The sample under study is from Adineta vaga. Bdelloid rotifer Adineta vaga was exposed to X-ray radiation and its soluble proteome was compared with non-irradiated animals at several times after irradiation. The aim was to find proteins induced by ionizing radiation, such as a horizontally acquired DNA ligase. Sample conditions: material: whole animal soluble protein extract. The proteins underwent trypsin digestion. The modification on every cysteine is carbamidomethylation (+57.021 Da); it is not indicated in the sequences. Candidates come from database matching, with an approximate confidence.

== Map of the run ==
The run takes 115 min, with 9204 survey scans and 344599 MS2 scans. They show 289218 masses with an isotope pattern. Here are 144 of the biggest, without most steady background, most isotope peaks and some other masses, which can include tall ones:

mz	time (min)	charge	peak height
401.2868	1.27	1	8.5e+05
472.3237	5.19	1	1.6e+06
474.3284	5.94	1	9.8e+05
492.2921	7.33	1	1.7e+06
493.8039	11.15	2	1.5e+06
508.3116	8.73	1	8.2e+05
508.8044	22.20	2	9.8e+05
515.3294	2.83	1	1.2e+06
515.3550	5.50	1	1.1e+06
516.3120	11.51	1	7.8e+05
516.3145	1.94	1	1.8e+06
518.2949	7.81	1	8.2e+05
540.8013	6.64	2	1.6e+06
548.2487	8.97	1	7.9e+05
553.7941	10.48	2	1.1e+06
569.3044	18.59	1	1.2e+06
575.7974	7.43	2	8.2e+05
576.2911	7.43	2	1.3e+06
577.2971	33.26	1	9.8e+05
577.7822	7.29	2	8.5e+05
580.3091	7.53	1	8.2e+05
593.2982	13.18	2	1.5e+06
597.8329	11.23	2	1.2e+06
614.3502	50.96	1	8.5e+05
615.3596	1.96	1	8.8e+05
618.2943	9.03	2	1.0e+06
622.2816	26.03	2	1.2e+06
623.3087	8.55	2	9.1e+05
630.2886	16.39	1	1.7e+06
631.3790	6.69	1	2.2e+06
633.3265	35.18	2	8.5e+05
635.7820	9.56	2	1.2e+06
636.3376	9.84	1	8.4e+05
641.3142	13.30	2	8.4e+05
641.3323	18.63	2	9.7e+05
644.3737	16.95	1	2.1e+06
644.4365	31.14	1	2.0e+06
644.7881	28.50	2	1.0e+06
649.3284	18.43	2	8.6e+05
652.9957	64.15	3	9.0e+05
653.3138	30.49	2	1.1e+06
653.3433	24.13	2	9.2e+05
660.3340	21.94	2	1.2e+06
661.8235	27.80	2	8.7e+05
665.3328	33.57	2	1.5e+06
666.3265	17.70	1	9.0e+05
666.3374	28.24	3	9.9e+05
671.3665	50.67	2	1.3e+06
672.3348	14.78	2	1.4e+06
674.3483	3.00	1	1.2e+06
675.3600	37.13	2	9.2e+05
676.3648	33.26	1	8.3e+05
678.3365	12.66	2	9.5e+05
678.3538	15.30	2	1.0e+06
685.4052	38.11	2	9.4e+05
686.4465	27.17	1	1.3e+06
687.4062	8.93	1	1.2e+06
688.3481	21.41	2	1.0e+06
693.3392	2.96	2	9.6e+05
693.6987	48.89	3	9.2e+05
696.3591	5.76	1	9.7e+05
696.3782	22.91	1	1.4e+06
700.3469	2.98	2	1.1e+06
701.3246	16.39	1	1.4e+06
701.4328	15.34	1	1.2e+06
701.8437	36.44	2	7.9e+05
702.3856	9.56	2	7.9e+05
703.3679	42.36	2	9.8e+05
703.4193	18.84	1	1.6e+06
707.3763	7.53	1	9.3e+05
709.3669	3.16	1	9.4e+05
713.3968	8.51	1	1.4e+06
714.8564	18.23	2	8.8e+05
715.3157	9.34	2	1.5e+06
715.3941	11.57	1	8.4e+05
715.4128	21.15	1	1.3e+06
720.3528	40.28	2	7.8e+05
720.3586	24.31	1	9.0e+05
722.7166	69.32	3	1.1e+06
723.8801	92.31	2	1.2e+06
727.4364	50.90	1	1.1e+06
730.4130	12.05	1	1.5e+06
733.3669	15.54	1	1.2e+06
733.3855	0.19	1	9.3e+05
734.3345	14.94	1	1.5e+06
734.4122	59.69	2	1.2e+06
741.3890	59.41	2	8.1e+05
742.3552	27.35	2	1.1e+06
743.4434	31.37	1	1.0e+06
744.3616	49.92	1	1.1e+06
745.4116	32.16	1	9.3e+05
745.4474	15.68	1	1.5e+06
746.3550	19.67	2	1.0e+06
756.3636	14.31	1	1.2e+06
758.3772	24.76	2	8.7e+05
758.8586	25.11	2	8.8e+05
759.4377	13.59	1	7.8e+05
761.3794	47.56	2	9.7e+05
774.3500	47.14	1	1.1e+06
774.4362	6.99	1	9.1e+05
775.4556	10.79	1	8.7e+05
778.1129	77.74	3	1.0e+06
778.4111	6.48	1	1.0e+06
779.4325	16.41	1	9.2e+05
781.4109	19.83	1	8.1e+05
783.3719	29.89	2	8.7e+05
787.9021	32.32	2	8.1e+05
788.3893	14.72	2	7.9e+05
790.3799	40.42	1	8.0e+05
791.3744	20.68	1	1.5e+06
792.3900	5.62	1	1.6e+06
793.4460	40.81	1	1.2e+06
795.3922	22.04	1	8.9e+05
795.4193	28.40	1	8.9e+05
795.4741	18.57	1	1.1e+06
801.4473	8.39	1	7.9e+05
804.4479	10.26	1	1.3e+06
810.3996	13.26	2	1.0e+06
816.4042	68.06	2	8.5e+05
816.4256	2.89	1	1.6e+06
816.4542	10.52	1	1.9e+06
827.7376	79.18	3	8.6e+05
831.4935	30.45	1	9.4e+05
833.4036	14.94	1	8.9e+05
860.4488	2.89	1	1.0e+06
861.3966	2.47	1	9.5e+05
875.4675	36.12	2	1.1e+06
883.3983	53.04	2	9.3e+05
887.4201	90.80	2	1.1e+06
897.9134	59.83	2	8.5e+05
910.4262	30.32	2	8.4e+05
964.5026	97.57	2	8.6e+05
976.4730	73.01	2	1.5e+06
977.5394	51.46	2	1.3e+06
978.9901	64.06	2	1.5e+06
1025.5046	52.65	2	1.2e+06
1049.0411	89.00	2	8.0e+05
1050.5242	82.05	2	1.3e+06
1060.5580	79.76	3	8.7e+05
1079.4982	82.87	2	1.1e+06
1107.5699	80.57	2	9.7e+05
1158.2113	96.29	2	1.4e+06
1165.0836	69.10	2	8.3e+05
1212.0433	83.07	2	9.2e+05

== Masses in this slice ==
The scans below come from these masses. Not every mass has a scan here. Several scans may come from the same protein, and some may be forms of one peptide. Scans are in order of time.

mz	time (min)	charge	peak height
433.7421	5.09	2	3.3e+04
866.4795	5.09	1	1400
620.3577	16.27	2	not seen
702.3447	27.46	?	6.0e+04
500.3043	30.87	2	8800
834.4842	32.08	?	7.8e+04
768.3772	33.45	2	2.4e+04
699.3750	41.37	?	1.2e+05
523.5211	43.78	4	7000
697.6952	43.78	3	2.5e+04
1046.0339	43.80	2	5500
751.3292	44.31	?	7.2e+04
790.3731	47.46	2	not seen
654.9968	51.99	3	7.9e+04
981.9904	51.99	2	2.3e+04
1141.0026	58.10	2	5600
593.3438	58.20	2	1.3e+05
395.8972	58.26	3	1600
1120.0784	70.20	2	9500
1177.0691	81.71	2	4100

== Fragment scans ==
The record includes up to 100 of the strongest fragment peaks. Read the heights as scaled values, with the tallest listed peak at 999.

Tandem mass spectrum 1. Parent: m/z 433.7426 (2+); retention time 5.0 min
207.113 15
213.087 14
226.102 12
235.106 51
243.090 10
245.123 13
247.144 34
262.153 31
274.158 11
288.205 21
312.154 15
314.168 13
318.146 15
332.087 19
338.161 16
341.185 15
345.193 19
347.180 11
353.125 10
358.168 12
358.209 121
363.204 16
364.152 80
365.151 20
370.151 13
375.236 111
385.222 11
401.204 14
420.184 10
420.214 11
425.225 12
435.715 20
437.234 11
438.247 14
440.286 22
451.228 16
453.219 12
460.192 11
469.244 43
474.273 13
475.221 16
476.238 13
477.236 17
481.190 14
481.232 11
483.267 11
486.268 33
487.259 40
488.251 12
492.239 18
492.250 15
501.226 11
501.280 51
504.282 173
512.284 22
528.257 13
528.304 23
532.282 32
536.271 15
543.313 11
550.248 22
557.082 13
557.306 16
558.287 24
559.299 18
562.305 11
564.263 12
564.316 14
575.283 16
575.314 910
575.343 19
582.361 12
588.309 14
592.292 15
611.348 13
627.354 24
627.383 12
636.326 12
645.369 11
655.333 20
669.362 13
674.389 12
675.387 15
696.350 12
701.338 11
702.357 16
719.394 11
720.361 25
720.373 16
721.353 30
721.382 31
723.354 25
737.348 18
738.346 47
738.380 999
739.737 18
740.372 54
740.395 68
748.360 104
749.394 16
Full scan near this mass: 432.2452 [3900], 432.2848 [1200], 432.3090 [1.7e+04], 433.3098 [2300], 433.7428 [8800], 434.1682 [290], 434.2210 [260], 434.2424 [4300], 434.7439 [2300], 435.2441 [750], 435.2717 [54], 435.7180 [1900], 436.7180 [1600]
Hits: {"KYAELSR": 0.90}
From: Elongation factor 1-gamma (BJG266_LOCUS14569, A0A815SH97, Adineta steineri)
Matched peaks: 262.153 (y2) | 375.236 (y3) | 504.282 (y4) | 575.314 (y5) | 738.380 (y6) | 363.204 (b3) | 492.250 (b4) | 245.123 (y2-NH3) | 358.209 (y3-NH3) | 486.268 (y4-H2O) | 487.259 (y4-NH3) | 557.306 (y5-H2O) | 558.287 (y5-NH3) | 720.373 (y6-H2O) | 721.353 (y6-NH3) | 274.158 (b2-H2O) | 345.193 (b3-H2O) | 475.221 (b4-NH3) | 588.309 (b5-NH3) | 425.225 (prec-NH3^2) | 207.113 (int(YA-CO)) | 235.106 (int(YA)) | 364.152 (int(YAE)) | 401.204 (int(AELS)) | 477.236 (int(YAEL))

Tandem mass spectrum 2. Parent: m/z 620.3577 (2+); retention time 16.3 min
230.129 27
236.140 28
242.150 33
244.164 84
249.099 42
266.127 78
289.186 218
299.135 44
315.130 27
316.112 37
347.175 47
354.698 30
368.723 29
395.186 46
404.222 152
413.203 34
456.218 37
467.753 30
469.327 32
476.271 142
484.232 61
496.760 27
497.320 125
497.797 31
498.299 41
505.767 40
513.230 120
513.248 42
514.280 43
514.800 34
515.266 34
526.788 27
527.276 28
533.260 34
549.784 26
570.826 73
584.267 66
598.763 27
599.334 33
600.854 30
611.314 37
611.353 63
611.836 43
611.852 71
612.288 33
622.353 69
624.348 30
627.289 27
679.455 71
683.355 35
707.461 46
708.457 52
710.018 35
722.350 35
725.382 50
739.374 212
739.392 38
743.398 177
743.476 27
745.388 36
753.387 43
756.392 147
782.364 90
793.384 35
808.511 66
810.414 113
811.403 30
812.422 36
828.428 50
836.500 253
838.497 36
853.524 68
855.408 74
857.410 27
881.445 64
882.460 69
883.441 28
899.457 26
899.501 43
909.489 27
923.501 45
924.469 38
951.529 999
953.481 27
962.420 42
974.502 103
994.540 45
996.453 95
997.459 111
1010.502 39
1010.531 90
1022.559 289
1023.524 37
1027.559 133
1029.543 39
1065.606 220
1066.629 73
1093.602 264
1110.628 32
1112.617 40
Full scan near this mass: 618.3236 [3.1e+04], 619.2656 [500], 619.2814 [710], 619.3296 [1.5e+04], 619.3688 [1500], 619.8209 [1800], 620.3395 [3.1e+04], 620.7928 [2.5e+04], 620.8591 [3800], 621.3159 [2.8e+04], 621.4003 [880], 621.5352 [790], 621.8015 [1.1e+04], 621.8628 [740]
Hits: {"VIQRPLEDAAK": 0.99}
From: Ankyrin and armadillo repeat-containing protein (EDS130_LOCUS7468, A0A813WLR1, Adineta ricciae)
Matched peaks: 289.186 (y3) | 404.222 (y4) | 533.260 (y5) | 743.398 (y7) | 899.501 (y8) | 1027.559 (y9) | 514.280 (y9^2) | 570.826 (y10^2) | 497.320 (b4) | 707.461 (b6) | 836.500 (b7) | 951.529 (b8) | 476.271 (b8^2) | 1022.559 (b9) | 1093.602 (b10) | 725.382 (y7-H2O) | 882.460 (y8-NH3) | 1010.531 (y9-NH3) | 505.767 (y9-NH3^2) | 467.753 (b8-NH3^2) | 469.327 (a4) | 808.511 (a7) | 1065.606 (a10) | 611.353 (prec-H2O^2) | 611.836 (prec-NH3^2) | 242.150 (int(IQ)) | 611.852 (prec-H2O^2 M+1)
Apparently also in the isolation window: HQFAPSNVDPK (2+), giving 266.127 (b2) | 484.232 (b4) | 756.392 (y7) | 782.364 (b7) | 974.502 (y9) | 996.453 (b9)

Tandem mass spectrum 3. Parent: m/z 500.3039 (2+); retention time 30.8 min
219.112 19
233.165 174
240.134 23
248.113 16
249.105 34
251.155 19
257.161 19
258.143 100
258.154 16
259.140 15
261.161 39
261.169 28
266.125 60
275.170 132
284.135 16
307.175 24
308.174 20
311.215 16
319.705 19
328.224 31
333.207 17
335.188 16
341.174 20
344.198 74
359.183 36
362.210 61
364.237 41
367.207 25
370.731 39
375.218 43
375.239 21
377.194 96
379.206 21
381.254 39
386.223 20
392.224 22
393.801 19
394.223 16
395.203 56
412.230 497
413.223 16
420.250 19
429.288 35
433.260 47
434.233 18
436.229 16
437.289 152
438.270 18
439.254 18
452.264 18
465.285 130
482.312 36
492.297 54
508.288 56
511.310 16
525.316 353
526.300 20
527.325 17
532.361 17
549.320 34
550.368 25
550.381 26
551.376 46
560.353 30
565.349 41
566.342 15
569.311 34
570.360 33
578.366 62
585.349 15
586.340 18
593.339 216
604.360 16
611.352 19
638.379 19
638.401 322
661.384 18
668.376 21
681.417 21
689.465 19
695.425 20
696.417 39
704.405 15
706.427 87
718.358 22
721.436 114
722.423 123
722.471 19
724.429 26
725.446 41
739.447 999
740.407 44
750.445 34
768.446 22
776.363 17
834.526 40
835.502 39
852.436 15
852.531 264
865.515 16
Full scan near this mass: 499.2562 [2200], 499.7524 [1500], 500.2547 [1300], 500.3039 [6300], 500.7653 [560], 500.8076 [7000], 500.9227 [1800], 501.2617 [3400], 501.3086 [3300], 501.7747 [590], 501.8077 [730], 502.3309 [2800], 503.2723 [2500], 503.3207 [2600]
Hits: {"FLTLIHQK": 0.99}
From: Elongation factor 1-gamma (BJG266_LOCUS14569, A0A815SH97, Adineta steineri)
Matched peaks: 275.170 (y2) | 412.230 (y3) | 525.316 (y4) | 638.401 (y5) | 319.705 (y5^2) | 739.447 (y6) | 852.531 (y7) | 261.161 (b2) | 362.210 (b3) | 725.446 (b6) | 257.161 (y2-H2O) | 258.143 (y2-NH3) | 394.223 (y3-H2O) | 395.203 (y3-NH3) | 508.288 (y4-NH3) | 721.436 (y6-H2O) | 722.423 (y6-NH3) | 834.526 (y7-H2O) | 835.502 (y7-NH3) | 344.198 (b3-H2O) | 570.360 (b5-H2O) | 233.165 (a2) | 266.125 (int(HQ)) | 328.224 (int(LTL)) | 364.237 (int(LIH)) | 465.285 (int(TLIH)) | 492.297 (int(LIHQ))

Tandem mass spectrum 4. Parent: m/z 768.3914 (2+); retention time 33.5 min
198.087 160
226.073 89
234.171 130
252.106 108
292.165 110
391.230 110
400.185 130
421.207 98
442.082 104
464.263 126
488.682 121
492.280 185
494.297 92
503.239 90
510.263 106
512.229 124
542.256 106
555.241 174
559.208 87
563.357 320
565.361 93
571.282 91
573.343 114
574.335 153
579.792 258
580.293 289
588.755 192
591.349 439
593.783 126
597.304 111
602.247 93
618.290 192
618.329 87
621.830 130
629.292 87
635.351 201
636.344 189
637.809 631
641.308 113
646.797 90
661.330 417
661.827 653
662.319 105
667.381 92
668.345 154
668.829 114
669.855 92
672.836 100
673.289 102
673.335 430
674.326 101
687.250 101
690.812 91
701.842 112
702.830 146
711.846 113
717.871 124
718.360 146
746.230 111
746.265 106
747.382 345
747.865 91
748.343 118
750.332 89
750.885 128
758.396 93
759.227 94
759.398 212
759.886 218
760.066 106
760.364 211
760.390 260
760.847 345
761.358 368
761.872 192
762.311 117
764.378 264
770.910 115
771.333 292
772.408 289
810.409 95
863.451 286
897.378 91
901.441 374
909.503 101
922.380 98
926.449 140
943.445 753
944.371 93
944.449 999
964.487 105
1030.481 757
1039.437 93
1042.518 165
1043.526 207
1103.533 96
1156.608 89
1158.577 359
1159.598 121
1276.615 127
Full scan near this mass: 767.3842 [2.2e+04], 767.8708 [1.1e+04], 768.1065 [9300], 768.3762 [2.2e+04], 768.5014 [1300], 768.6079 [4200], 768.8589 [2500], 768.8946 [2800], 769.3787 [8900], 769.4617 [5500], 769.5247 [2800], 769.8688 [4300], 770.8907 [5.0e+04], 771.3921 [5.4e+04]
Hits: {"TLYKEEVYTAYR": 0.99}
From: Uncharacterized protein (EDS130_LOCUS45731, A0A815AVD7, Adineta ricciae)
Matched peaks: 510.263 (y4) | 673.335 (y5) | 772.408 (y6) | 901.441 (y7) | 1030.481 (y8) | 1158.577 (y9) | 579.792 (y9^2) | 661.330 (y10^2) | 717.871 (y11^2) | 635.351 (b5) | 764.378 (b6) | 863.451 (b7) | 571.282 (y9-NH3^2) | 759.398 (prec-H2O^2) | 759.886 (prec-NH3^2) | 421.207 (int(YKE)) | 580.293 (y9^2 M+1) | 661.827 (y10^2 M+1) | 760.390 (prec-NH3^2 M+1)

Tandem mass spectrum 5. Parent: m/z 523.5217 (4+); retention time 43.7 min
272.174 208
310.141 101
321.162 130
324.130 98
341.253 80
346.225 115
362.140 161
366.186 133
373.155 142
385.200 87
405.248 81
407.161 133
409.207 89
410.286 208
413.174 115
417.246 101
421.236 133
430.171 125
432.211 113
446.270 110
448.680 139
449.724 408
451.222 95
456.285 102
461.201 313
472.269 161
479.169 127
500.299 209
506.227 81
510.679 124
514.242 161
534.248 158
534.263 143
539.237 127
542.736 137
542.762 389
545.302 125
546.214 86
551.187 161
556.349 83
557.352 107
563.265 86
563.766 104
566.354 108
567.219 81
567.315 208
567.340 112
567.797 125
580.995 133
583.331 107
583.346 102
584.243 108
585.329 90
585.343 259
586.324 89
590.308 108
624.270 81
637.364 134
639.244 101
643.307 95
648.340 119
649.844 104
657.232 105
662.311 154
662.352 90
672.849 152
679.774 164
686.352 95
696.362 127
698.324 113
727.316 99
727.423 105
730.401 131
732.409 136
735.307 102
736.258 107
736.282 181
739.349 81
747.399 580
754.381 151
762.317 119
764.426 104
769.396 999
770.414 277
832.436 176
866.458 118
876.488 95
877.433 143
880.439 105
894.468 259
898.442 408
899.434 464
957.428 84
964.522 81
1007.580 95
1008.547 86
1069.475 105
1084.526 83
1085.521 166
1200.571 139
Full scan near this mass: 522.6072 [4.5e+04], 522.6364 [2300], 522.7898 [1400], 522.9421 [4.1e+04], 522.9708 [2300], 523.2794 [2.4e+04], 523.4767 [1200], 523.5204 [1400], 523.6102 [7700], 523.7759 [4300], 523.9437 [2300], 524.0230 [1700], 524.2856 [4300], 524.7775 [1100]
Hits: {"KLVN[+0.9840]QYFLWEGEHNGKK": 0.85, "KLVNQ[+0.9840]YFLWEGEHNGKK": 0.10}
From: Elongation factor 1-gamma (BJG266_LOCUS14569, A0A815SH97, Adineta steineri)
Matched peaks, taking the likeliest candidate: 446.270 (y4) | 583.331 (y5) | 769.396 (y7) | 385.200 (y7^2) | 898.442 (y8) | 449.724 (y8^2) | 1084.526 (y9) | 542.762 (y9^2) | 672.849 (y11^2) | 754.381 (y12^2) | 341.253 (b3) | 456.285 (b4) | 747.399 (b6) | 894.468 (b7) | 880.439 (b14^2) | 534.248 (y9-NH3^2) | 590.308 (y10-H2O^2) | 567.315 (b5-NH3) | 877.433 (b7-NH3) | 324.130 (int(GEH)) | 506.227 (int(VN[+0.9840]QY))

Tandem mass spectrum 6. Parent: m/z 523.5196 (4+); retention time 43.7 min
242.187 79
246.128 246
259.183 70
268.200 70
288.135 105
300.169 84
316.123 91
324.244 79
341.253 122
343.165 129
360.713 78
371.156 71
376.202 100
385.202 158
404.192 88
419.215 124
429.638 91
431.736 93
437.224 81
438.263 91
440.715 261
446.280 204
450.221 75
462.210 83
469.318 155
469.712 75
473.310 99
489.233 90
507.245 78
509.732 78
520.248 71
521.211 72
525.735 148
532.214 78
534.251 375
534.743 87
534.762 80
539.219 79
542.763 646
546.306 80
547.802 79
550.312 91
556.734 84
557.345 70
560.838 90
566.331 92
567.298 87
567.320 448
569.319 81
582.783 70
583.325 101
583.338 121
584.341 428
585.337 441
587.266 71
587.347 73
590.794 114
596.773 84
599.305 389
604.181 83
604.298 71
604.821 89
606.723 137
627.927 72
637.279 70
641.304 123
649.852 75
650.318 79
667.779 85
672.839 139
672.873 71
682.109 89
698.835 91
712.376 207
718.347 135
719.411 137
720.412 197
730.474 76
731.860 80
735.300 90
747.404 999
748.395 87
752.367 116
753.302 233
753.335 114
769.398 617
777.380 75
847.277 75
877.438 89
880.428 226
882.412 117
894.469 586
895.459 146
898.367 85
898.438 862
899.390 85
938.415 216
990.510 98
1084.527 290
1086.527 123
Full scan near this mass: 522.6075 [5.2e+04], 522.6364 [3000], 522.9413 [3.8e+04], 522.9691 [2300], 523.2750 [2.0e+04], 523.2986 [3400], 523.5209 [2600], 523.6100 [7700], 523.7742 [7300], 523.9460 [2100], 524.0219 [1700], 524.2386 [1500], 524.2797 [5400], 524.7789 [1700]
The same precursor as scan 5 and at about the same time. Recurring here: that scan's b14^2, y5, y7, y7^2, y8, y9, y9^2 and y11^2.
Hits: {"KLVN[+0.9840]QYFLWEGEHNGKK": 0.55, "KLVNQ[+0.9840]YFLWEGEHNGKK": 0.45}
From: Elongation factor 1-gamma (BJG266_LOCUS14569, A0A815SH97, Adineta steineri)
Matched peaks, taking the likeliest candidate: 583.325 (y5) | 712.376 (y6) | 769.398 (y7) | 385.202 (y7^2) | 898.438 (y8) | 1084.527 (y9) | 542.763 (y9^2) | 599.305 (y10^2) | 672.839 (y11^2) | 242.187 (b2) | 341.253 (b3) | 584.341 (b5) | 747.404 (b6) | 894.469 (b7) | 880.428 (b14^2) | 752.367 (y7-NH3) | 376.202 (y7-H2O^2) | 440.715 (y8-H2O^2) | 534.251 (y9-NH3^2) | 590.794 (y10-NH3^2) | 566.331 (b5-H2O) | 567.320 (b5-NH3) | 877.438 (b7-NH3) | 719.411 (a6) | 300.169 (int(LW)) | 343.165 (int(VN[+0.9840]Q)) | 437.224 (int(HNGK))

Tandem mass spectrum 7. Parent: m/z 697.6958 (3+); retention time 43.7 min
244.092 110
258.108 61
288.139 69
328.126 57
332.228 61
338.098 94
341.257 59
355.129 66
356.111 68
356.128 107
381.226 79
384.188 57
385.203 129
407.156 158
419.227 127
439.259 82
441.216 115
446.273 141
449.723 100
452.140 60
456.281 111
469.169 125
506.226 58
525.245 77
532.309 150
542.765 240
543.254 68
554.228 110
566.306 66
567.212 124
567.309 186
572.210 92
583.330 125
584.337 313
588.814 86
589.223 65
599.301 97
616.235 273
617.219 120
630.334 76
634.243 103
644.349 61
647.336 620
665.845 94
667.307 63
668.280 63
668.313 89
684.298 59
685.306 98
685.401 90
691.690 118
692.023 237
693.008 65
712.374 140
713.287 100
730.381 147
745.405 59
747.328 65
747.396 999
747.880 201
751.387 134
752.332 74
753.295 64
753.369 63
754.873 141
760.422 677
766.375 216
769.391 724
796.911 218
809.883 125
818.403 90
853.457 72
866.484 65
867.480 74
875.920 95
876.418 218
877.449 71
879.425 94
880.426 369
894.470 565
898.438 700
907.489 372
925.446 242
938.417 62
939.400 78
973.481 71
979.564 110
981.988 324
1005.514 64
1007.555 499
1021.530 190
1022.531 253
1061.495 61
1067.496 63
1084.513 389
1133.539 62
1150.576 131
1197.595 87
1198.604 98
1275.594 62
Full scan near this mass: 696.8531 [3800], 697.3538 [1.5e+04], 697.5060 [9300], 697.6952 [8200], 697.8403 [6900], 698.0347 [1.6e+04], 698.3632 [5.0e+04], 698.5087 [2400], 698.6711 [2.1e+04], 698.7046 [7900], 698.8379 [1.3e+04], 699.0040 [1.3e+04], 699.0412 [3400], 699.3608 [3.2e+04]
The same neutral mass as scan 5, at another charge and at about the same time. Shared peaks include scan 5's y4, y5, y7, y7^2, y8, y8^2, y9 and y9^2.
Hits: {"KLVN[+0.9840]QYFLWEGEHNGKK": 0.98}
From: Elongation factor 1-gamma (BJG266_LOCUS14569, A0A815SH97, Adineta steineri)
Matched peaks: 332.228 (y3) | 446.273 (y4) | 583.330 (y5) | 712.374 (y6) | 769.391 (y7) | 385.203 (y7^2) | 898.438 (y8) | 449.723 (y8^2) | 1084.513 (y9) | 542.765 (y9^2) | 1197.595 (y10) | 599.301 (y10^2) | 818.403 (y13^2) | 875.920 (y14^2) | 925.446 (y15^2) | 981.988 (y16^2) | 341.257 (b3) | 456.281 (b4) | 584.337 (b5) | 747.396 (b6) | 894.470 (b7) | 1007.555 (b8) | 754.873 (b12^2) | 880.426 (b14^2) | 566.306 (y5-NH3) | 751.387 (y7-H2O) | 441.216 (y8-NH3^2) | 1067.496 (y9-NH3) | 809.883 (y13-NH3^2) | 973.481 (y16-NH3^2) | 439.259 (b4-NH3) | 567.309 (b5-NH3) | 730.381 (b6-NH3) | 877.449 (b7-NH3) | 588.814 (b9-NH3^2) | 979.564 (a8) | 691.690 (prec-H2O^3) | 692.023 (prec-NH3^3) | 244.092 (int(N[+0.9840]Q)) | 407.156 (int(N[+0.9840]QY)) | 506.226 (int(VN[+0.9840]QY)) | 554.228 (int(N[+0.9840]QYF)) | 1198.604 (y10 M+1)

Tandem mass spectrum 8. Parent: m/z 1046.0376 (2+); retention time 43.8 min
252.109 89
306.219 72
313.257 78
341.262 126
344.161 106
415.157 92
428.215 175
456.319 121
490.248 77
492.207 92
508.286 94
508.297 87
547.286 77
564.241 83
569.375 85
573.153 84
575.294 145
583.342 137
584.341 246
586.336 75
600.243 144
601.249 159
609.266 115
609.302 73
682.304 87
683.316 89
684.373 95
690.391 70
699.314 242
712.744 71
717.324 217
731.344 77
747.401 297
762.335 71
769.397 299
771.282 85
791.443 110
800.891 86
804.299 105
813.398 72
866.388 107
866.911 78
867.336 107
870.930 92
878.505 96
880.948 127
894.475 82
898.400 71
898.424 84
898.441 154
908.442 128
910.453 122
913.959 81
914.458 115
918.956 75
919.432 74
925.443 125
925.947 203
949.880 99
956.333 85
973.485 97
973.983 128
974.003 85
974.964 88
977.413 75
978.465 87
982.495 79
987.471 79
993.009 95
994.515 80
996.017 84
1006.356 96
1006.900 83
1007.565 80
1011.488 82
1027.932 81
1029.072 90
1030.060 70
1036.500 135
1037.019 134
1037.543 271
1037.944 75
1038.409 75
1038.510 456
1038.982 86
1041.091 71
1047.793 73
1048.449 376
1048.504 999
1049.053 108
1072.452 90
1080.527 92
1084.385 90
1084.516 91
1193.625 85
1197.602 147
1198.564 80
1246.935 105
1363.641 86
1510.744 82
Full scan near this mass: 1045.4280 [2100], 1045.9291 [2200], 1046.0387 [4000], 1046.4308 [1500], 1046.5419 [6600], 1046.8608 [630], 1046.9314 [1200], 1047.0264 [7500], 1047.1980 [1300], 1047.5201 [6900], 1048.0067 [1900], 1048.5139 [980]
Hits: {"KLVNQ[+0.9840]YFLWEGEHNGKK": 0.50, "KLVN[+0.9840]QYFLWEGEHNGKK": 0.50}
From: Elongation factor 1-gamma (BJG266_LOCUS14569, A0A815SH97, Adineta steineri)
Matched peaks, taking the likeliest candidate: 583.342 (y5) | 769.397 (y7) | 898.441 (y8) | 1084.516 (y9) | 1197.602 (y10) | 925.443 (y15^2) | 584.341 (b5) | 747.401 (b6) | 894.475 (b7) | 1007.565 (b8) | 1193.625 (b9) | 866.911 (y14-H2O^2) | 973.485 (y16-NH3^2) | 313.257 (a3) | 1037.019 (prec-H2O^2) | 1037.543 (prec-NH3^2) | 925.947 (y15^2 M+1) | 973.983 (y16-NH3^2 M+1)

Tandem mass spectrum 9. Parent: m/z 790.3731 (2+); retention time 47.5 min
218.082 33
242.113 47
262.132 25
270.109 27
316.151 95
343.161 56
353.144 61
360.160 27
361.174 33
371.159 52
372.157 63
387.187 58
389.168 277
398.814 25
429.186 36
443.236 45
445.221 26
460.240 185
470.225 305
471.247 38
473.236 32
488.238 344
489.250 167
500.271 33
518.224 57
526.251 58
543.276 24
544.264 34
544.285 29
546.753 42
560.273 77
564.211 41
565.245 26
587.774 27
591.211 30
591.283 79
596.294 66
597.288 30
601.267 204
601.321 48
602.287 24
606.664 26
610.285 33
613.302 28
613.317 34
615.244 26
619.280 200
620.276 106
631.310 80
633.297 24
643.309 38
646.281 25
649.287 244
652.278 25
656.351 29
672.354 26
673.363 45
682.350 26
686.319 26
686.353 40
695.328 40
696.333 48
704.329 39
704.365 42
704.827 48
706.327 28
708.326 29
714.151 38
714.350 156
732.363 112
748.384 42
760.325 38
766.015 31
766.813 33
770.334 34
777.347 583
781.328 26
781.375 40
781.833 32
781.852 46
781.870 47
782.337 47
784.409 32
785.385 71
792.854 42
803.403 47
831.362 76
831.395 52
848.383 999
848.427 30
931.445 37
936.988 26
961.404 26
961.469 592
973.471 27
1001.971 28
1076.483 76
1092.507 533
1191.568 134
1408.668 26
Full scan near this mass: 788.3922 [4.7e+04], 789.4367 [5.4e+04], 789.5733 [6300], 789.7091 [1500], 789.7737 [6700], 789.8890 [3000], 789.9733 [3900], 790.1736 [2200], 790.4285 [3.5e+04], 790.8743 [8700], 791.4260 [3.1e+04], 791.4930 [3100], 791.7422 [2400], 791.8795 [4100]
Hits: unidentified

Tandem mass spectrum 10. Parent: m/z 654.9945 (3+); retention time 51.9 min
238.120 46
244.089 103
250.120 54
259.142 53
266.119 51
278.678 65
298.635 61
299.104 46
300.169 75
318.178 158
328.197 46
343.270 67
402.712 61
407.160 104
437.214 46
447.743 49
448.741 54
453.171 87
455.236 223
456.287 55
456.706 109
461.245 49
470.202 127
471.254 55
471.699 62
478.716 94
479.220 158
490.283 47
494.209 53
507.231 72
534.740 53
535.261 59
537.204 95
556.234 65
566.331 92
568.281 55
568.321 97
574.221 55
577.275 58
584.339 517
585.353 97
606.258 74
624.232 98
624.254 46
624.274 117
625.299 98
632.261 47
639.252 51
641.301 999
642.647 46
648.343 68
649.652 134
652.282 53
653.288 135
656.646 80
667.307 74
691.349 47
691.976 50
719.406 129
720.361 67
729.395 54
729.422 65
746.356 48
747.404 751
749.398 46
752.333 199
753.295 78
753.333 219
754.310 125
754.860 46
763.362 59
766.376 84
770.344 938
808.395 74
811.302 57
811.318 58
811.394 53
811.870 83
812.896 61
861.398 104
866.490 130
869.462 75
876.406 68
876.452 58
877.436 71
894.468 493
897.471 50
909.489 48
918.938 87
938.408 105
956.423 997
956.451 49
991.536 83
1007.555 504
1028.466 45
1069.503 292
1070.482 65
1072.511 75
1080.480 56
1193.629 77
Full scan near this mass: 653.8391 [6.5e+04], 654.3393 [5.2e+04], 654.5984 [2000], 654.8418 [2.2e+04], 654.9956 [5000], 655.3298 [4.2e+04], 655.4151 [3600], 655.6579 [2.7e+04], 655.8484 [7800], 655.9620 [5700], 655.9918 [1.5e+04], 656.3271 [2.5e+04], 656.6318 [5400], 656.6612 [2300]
Compared with scan 5, this peptide measures about 128.10 Da lighter. Recurring here: that scan's b4, b6 and b7. Moved by the same mass: that scan's y4 to 318.178 (y3 here), y5 to 455.236 (y4 here), y7 to 641.301 (y6 here), y8 to 770.344 (y7 here), y9 to 956.423 (y8 here).
Hits: {"KLVN[+0.9840]QYFLWEGEHNGK": 0.75, "KLVNQ[+0.9840]YFLWEGEHNGK": 0.20}
From: Elongation factor 1-gamma (BJG266_LOCUS14569, A0A815SH97, Adineta steineri)
Matched peaks, taking the likeliest candidate: 318.178 (y3) | 455.236 (y4) | 641.301 (y6) | 770.344 (y7) | 956.423 (y8) | 478.716 (y8^2) | 1069.503 (y9) | 535.261 (y9^2) | 811.870 (y13^2) | 861.398 (y14^2) | 456.287 (b4) | 584.339 (b5) | 747.404 (b6) | 894.468 (b7) | 447.743 (b7^2) | 1007.555 (b8) | 1193.629 (b9) | 300.169 (y3-H2O) | 624.274 (y6-NH3) | 752.333 (y7-H2O) | 938.408 (y8-H2O) | 470.202 (y8-NH3^2) | 566.331 (b5-H2O) | 729.395 (b6-H2O) | 876.452 (b7-H2O) | 877.436 (b7-NH3) | 746.356 (b12-NH3^2) | 719.406 (a6) | 453.171 (int(EGEH))

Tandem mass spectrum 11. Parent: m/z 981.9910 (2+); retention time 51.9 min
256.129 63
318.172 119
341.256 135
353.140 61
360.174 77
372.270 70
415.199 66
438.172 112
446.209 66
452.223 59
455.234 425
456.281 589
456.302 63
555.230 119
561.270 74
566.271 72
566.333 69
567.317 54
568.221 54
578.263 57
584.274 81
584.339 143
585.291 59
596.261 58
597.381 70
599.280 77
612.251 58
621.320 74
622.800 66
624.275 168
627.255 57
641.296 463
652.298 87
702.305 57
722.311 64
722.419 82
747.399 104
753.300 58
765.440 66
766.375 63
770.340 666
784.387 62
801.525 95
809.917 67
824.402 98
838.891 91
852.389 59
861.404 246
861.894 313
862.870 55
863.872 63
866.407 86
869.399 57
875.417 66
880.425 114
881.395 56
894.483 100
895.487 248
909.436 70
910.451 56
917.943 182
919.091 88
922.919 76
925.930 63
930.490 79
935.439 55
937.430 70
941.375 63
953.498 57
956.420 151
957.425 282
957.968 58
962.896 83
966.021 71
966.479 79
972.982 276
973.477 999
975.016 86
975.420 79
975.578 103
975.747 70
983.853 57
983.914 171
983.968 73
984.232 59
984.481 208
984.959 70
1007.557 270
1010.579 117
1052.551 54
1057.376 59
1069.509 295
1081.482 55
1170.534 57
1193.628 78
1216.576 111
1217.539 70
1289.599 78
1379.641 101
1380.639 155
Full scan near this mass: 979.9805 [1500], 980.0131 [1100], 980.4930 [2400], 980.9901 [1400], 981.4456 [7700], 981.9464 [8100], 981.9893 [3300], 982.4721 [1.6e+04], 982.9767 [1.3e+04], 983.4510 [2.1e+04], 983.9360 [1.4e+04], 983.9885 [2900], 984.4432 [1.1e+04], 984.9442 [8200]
Against scan 5, this peptide measures about 128.09 Da lighter. Recurring here: scan 5's b3, b4, b6, b7 and b14^2. Shifted by that mass: that scan's y4 to 318.172 (y3 here), y5 to 455.234 (y4 here), y7 to 641.296 (y6 here), y8 to 770.340 (y7 here), y9 to 956.420 (y8 here).
Hits: {"KLVN[+0.9840]QYFLWEGEHNGK": 0.90, "KLVNQ[+0.9840]YFLWEGEHNGK": 0.05}
From: Elongation factor 1-gamma (BJG266_LOCUS14569, A0A815SH97, Adineta steineri)
Matched peaks, taking the likeliest candidate: 318.172 (y3) | 455.234 (y4) | 584.274 (y5) | 641.296 (y6) | 770.340 (y7) | 956.420 (y8) | 1069.509 (y9) | 1216.576 (y10) | 1379.641 (y11) | 861.404 (y14^2) | 917.943 (y15^2) | 341.256 (b3) | 456.281 (b4) | 584.339 (b5) | 747.399 (b6) | 894.483 (b7) | 1007.557 (b8) | 1193.628 (b9) | 880.425 (b14^2) | 566.271 (y5-H2O) | 624.275 (y6-NH3) | 852.389 (y14-H2O^2) | 909.436 (y15-NH3^2) | 566.333 (b5-H2O) | 567.317 (b5-NH3) | 972.982 (prec-H2O^2) | 973.477 (prec-NH3^2) | 438.172 (int(GEHN)) | 1380.639 (y11 M+1)

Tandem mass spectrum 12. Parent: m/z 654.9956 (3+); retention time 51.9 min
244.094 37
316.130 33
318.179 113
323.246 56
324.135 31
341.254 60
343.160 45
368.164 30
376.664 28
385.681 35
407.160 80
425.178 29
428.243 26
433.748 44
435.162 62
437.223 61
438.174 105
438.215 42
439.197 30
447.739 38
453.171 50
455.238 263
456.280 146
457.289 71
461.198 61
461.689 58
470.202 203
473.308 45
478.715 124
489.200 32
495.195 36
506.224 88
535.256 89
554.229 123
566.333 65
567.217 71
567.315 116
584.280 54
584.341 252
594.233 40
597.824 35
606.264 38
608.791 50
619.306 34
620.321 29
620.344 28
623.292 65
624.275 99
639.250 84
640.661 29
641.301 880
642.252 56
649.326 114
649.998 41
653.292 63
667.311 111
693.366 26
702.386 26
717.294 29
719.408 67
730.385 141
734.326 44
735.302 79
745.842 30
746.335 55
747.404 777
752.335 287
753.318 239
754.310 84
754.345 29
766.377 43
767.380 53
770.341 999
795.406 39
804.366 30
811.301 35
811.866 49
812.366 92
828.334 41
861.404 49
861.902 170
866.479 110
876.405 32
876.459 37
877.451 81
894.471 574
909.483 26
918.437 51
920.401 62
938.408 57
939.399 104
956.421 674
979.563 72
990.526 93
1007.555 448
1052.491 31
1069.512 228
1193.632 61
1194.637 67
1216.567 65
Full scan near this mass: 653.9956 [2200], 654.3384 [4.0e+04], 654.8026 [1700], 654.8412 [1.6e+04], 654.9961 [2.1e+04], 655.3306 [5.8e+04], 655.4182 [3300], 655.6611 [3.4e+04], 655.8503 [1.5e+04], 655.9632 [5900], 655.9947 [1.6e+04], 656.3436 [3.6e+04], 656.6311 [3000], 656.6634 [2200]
Same neutral mass as scan 11, at another charge and at about the same time. Shared peaks include that scan's y4, y5, y6, y7, y8, y9, y10 and y14^2.
Hits: {"KLVN[+0.9840]QYFLWEGEHNGK": 0.98}
From: Elongation factor 1-gamma (BJG266_LOCUS14569, A0A815SH97, Adineta steineri)
Matched peaks: 318.179 (y3) | 455.238 (y4) | 584.280 (y5) | 641.301 (y6) | 770.341 (y7) | 956.421 (y8) | 478.715 (y8^2) | 1069.512 (y9) | 535.256 (y9^2) | 1216.567 (y10) | 608.791 (y10^2) | 754.345 (y12^2) | 811.866 (y13^2) | 861.404 (y14^2) | 341.254 (b3) | 456.280 (b4) | 584.341 (b5) | 747.404 (b6) | 894.471 (b7) | 447.739 (b7^2) | 1007.555 (b8) | 1193.632 (b9) | 437.223 (y4-H2O) | 438.215 (y4-NH3) | 623.292 (y6-H2O) | 624.275 (y6-NH3) | 752.335 (y7-H2O) | 753.318 (y7-NH3) | 938.408 (y8-H2O) | 939.399 (y8-NH3) | 470.202 (y8-NH3^2) | 1052.491 (y9-NH3) | 745.842 (y12-NH3^2) | 323.246 (b3-H2O) | 566.333 (b5-H2O) | 567.315 (b5-NH3) | 730.385 (b6-NH3) | 876.459 (b7-H2O) | 877.451 (b7-NH3) | 990.526 (b8-NH3) | 719.408 (a6) | 866.479 (a7) | 979.563 (a8) | 649.326 (prec-NH3^3) | 244.094 (int(N[+0.9840]Q)) | 316.130 (int(WE)) | 343.160 (int(VN[+0.9840]Q)) | 438.174 (int(GEHN)) | 439.197 (int(QYF)) | 453.171 (int(EGEH)) | 506.224 (int(VN[+0.9840]QY)) | 812.366 (y13^2 M+1) | 1194.637 (b9 M+1)

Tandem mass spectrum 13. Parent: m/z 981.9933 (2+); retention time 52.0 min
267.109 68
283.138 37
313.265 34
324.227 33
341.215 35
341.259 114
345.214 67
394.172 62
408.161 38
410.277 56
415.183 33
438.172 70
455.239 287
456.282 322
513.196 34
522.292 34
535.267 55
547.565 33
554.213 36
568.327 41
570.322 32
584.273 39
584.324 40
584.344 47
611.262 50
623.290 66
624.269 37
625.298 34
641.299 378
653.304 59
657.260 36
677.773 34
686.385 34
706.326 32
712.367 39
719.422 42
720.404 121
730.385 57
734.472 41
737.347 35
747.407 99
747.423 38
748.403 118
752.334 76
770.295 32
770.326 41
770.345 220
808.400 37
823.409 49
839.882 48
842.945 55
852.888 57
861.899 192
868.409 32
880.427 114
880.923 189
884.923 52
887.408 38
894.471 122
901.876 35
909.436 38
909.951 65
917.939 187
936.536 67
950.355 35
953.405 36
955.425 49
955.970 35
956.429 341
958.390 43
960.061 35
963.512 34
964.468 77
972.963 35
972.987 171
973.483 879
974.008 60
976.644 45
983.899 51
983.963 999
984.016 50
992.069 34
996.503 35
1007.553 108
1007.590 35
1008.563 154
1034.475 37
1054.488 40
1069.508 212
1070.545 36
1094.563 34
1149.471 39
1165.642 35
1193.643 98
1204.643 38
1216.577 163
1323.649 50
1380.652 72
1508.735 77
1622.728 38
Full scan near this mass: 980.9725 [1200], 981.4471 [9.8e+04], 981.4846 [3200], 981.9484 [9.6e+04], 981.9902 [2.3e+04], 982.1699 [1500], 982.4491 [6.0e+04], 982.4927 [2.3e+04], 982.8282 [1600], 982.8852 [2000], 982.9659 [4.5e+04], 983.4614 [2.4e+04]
Same precursor as scan 11 and at about the same time. Recurring here: scan 11's y4, y5, y6, y7, y8, y9, y10 and y15^2.
Hits: {"KLVN[+0.9840]QYFLWEGEHNGK": 0.95}
From: Elongation factor 1-gamma (BJG266_LOCUS14569, A0A815SH97, Adineta steineri)
Matched peaks: 455.239 (y4) | 584.273 (y5) | 641.299 (y6) | 770.345 (y7) | 956.429 (y8) | 1069.508 (y9) | 535.267 (y9^2) | 1216.577 (y10) | 1622.728 (y13) | 917.939 (y15^2) | 341.259 (b3) | 456.282 (b4) | 584.344 (b5) | 747.407 (b6) | 894.471 (b7) | 1007.553 (b8) | 1193.643 (b9) | 1508.735 (b12) | 823.409 (b13^2) | 880.427 (b14^2) | 623.290 (y6-H2O) | 624.269 (y6-NH3) | 752.334 (y7-H2O) | 852.888 (y14-NH3^2) | 909.436 (y15-NH3^2) | 324.227 (b3-NH3) | 730.385 (b6-NH3) | 313.265 (a3) | 1165.642 (a9) | 972.987 (prec-H2O^2) | 973.483 (prec-NH3^2) | 267.109 (int(EH)) | 438.172 (int(GEHN)) | 880.923 (b14^2 M+1)

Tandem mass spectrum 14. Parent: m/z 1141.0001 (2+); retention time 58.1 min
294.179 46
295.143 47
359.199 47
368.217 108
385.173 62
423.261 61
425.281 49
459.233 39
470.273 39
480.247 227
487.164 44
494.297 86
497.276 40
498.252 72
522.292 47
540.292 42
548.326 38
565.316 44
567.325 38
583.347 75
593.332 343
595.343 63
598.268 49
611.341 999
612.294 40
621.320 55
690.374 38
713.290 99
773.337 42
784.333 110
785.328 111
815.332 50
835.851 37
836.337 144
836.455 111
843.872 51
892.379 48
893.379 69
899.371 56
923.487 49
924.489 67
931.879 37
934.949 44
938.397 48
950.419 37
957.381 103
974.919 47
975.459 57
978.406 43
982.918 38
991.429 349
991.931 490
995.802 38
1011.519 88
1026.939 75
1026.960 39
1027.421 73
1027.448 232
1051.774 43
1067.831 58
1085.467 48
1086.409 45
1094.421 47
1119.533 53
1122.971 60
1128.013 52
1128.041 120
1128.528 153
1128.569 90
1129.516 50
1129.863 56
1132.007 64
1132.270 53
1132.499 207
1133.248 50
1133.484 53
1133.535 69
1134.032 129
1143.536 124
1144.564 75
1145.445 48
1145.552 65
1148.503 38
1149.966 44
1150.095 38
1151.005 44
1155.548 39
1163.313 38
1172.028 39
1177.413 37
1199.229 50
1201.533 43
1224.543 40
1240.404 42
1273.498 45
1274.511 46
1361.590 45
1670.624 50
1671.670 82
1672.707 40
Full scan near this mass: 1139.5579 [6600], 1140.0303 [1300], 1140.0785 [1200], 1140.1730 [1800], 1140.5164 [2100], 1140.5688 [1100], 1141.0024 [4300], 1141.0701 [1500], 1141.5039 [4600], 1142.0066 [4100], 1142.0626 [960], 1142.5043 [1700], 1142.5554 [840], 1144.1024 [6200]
Hits: {"LDAPTLPQSSEDAGDADEMYR": 0.99}
From: Ankyrin and armadillo repeat-containing protein (EDS130_LOCUS7468, A0A813WLR1, Adineta ricciae)
Matched peaks: 598.268 (y4) | 713.290 (y5) | 784.333 (y6) | 1027.421 (y9) | 892.379 (y16^2) | 991.429 (y18^2) | 1026.939 (y19^2) | 498.252 (b5) | 611.341 (b6) | 836.455 (b8) | 923.487 (b9) | 982.918 (y18-NH3^2) | 480.247 (b5-H2O) | 593.332 (b6-H2O) | 583.347 (a6) | 1132.007 (prec-H2O^2) | 1132.499 (prec-NH3^2) | 385.173 (int(DAPT)) | 991.931 (y18^2 M+1)

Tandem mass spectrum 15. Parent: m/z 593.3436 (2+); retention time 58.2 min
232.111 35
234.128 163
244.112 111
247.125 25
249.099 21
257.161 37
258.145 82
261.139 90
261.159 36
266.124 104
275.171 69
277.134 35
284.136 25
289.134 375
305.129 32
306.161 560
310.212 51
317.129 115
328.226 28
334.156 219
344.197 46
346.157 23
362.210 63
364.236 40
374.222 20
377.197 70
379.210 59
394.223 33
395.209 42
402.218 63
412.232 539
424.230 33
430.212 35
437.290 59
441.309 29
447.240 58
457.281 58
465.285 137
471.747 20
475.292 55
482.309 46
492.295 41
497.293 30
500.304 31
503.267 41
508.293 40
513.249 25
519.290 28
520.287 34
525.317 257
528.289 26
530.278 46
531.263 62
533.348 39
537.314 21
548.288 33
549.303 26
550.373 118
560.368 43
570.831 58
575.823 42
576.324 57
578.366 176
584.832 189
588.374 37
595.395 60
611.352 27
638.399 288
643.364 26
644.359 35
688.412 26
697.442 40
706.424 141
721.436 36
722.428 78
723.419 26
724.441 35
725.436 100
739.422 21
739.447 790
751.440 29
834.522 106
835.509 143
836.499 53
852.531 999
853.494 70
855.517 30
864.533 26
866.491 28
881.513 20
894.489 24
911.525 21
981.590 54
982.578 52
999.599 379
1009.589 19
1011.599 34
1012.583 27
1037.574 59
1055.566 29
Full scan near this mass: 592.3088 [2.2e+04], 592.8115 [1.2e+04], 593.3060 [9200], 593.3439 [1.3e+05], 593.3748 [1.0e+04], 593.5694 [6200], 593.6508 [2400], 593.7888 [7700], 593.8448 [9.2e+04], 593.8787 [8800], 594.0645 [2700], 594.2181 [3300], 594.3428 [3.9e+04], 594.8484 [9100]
Compared with scan 3, the neutral mass is about 186.08 Da heavier. Recurring here: that scan's y2, y3, y4, y5, y6 and y7. Moved by the same mass: scan 3's b2 to 447.240 (b3 here), b3 to 548.288 (b4 here).
Hits: {"WFLTLIHQK": 0.99}
From: Elongation factor 1-gamma (BJG266_LOCUS14569, A0A815SH97, Adineta steineri)
Matched peaks: 275.171 (y2) | 412.232 (y3) | 525.317 (y4) | 638.399 (y5) | 739.447 (y6) | 852.531 (y7) | 999.599 (y8) | 500.304 (y8^2) | 334.156 (b2) | 447.240 (b3) | 548.288 (b4) | 520.287 (b8^2) | 257.161 (y2-H2O) | 258.145 (y2-NH3) | 394.223 (y3-H2O) | 395.209 (y3-NH3) | 508.293 (y4-NH3) | 721.436 (y6-H2O) | 834.522 (y7-H2O) | 835.509 (y7-NH3) | 981.590 (y8-H2O) | 982.578 (y8-NH3) | 530.278 (b4-H2O) | 643.364 (b5-H2O) | 306.161 (a2) | 584.832 (prec-NH3^2) | 261.159 (int(FL)) | 266.124 (int(HQ)) | 310.212 (int(LTL-H2O)) | 328.226 (int(LTL)) | 344.197 (int(FLT-H2O)) | 362.210 (int(FLT)) | 364.236 (int(LIH)) | 379.210 (int(IHQ)) | 441.309 (int(LTLI)) | 465.285 (int(TLIH)) | 475.292 (int(FLTL)) | 492.295 (int(LIHQ))

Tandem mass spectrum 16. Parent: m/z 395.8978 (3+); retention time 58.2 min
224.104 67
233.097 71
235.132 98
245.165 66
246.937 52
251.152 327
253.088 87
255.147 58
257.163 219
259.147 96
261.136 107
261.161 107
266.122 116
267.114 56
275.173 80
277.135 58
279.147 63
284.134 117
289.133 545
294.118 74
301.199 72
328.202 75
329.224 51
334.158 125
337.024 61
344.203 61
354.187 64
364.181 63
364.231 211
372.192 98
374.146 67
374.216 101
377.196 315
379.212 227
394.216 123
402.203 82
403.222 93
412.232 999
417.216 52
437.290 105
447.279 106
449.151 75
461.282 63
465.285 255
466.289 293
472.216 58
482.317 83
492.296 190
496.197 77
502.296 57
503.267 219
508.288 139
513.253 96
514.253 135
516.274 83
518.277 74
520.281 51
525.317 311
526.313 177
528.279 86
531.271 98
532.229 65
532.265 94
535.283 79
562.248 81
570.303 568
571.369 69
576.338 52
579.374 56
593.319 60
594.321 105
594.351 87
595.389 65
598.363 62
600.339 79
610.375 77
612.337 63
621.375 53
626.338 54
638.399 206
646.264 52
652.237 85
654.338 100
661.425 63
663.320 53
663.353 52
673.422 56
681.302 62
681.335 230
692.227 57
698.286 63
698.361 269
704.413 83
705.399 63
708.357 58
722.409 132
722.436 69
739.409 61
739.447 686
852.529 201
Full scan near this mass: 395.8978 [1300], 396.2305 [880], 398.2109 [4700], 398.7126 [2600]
The same neutral mass as scan 15, at another charge and at about the same time. Recurring here: scan 15's b2, b8^2, y2, y3, y4, y5, y6 and y7.
Hits: {"WFLTLIHQK": 0.99}
From: Elongation factor 1-gamma (BJG266_LOCUS14569, A0A815SH97, Adineta steineri)
Matched peaks: 275.173 (y2) | 412.232 (y3) | 525.317 (y4) | 638.399 (y5) | 739.447 (y6) | 852.529 (y7) | 334.158 (b2) | 520.281 (b8^2) | 257.163 (y2-H2O) | 508.288 (y4-NH3) | 621.375 (y5-NH3) | 722.409 (y6-NH3) | 379.212 (int(IHQ)) | 465.285 (int(TLIH)) | 492.296 (int(LIHQ))

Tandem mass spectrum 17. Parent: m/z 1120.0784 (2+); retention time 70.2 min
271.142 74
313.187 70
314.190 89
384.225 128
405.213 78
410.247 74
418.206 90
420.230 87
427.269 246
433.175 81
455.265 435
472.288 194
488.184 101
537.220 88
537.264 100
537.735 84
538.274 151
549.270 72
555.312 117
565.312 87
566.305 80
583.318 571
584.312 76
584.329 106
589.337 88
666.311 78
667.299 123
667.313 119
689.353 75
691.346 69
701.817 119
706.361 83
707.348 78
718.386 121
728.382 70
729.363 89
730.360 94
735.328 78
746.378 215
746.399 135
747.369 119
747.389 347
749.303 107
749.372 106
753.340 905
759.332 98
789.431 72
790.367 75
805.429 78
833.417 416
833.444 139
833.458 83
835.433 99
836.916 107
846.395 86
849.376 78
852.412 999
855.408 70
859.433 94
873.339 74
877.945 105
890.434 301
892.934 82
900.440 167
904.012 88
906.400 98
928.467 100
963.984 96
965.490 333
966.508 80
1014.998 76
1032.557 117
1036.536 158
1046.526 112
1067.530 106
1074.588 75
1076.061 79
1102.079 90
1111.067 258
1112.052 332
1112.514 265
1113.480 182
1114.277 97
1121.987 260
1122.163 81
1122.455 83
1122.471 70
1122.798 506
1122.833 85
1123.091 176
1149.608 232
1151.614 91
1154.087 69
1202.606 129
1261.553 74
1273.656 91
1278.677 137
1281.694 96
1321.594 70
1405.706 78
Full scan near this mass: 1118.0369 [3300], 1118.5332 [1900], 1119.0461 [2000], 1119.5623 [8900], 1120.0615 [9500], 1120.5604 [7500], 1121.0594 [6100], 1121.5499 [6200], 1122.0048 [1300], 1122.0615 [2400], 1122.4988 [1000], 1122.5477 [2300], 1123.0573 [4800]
Hits: {"AQIAAQYSGAQLTVANDDKFK": 0.90}
From: Elongation factor 1-gamma (BJG266_LOCUS14569, A0A815SH97, Adineta steineri)
Matched peaks: 1278.677 (y11) | 747.389 (y14^2) | 892.934 (y16^2) | 928.467 (y17^2) | 963.984 (y18^2) | 313.187 (b3) | 384.225 (b4) | 455.265 (b5) | 583.318 (b6) | 746.378 (b7) | 833.417 (b8) | 890.434 (b9) | 1202.606 (b12) | 1076.061 (y20-NH3^2) | 565.312 (b6-H2O) | 728.382 (b7-H2O) | 729.363 (b7-NH3) | 427.269 (a5) | 718.386 (a7) | 1111.067 (prec-H2O^2) | 271.142 (int(AAQ))

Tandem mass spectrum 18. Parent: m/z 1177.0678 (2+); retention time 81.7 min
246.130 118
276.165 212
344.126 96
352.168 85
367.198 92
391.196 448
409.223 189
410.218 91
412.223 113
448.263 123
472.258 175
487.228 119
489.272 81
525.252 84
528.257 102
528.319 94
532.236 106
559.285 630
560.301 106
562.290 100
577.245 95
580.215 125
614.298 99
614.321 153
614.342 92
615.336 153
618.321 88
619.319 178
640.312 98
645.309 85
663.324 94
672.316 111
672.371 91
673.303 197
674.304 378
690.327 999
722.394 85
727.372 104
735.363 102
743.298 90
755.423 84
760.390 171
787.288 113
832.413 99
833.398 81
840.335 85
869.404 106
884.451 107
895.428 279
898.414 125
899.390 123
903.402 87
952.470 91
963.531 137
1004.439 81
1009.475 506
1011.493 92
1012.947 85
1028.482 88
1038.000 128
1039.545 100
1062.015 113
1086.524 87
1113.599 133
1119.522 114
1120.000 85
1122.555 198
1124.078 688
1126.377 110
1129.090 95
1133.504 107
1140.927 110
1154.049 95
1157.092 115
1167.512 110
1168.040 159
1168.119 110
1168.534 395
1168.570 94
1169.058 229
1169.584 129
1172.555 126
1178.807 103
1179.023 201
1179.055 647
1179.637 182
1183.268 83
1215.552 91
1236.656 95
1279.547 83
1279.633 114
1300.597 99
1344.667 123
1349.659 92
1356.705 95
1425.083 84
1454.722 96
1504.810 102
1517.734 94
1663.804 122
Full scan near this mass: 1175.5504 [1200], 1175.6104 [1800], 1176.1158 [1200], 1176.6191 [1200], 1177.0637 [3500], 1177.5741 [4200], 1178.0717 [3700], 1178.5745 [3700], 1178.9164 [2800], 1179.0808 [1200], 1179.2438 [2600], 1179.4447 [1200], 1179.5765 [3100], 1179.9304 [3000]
Hits: {"SPINFMPDSELINGGYNIDTR": 0.98}
From: Uncharacterized protein (XAT740_LOCUS26173, A0A814ZYI8, Adineta ricciae)
Matched peaks: 276.165 (y2) | 391.196 (y3) | 618.321 (y5) | 895.428 (y8) | 1009.475 (y9) | 1122.555 (y10) | 1663.804 (y15) | 832.413 (y15^2) | 1028.482 (y18^2) | 412.223 (b4) | 559.285 (b5) | 690.327 (b6) | 1344.667 (b12) | 672.316 (b6-H2O) | 673.303 (b6-NH3) | 1168.040 (prec-H2O^2) | 1168.534 (prec-NH3^2) | 472.258 (int(PINF))

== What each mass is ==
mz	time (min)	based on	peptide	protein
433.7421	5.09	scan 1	KYAELSR	Elongation factor 1-gamma (A0A815SH97)
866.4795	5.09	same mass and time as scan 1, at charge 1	KYAELSR	Elongation factor 1-gamma (A0A815SH97)
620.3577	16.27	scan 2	VIQRPLEDAAK	Ankyrin and armadillo repeat-containing protein (A0A813WLR1)
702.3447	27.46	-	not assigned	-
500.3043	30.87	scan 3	FLTLIHQK	Elongation factor 1-gamma (A0A815SH97)
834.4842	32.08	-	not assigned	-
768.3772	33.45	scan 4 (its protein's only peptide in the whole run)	TLYKEEVYTAYR	Uncharacterized protein (A0A815AVD7) (rests on one peptide)
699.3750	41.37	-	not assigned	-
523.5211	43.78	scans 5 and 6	KLVN[+0.9840]QYFLWEGEHNGKK (site uncertain)	Elongation factor 1-gamma (A0A815SH97)
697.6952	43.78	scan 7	KLVN[+0.9840]QYFLWEGEHNGKK	Elongation factor 1-gamma (A0A815SH97)
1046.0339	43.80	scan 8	KLVNQ[+0.9840]YFLWEGEHNGKK (site uncertain)	Elongation factor 1-gamma (A0A815SH97)
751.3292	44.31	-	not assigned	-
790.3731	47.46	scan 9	not assigned	-
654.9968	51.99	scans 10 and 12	KLVN[+0.9840]QYFLWEGEHNGK	Elongation factor 1-gamma (A0A815SH97)
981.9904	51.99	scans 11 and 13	KLVN[+0.9840]QYFLWEGEHNGK	Elongation factor 1-gamma (A0A815SH97)
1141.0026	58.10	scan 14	LDAPTLPQSSEDAGDADEMYR	Ankyrin and armadillo repeat-containing protein (A0A813WLR1)
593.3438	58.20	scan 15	WFLTLIHQK	Elongation factor 1-gamma (A0A815SH97)
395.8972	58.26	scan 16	WFLTLIHQK	Elongation factor 1-gamma (A0A815SH97)
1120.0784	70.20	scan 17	AQIAAQYSGAQLTVANDDKFK	Elongation factor 1-gamma (A0A815SH97)
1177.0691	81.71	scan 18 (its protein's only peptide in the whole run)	SPINFMPDSELINGGYNIDTR	Uncharacterized protein (A0A814ZYI8) (rests on one peptide)

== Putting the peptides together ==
- Scans 1, 3, 5, 6, 7, 8, 10, 11, 12, 13, 15, 16 and 17: 6 peptides of Elongation factor 1-gamma (BJG266_LOCUS14569, A0A815SH97, Adineta steineri). These scans cover residues 22-42, 193-201, 224-230 and 432-448 of its 456 residues.
- Scans 2 and 14: 2 peptides of Ankyrin and armadillo repeat-containing protein (EDS130_LOCUS7468, A0A813WLR1, Adineta ricciae). These scans cover residues 504-514 and 1329-1349 of its 1471 residues.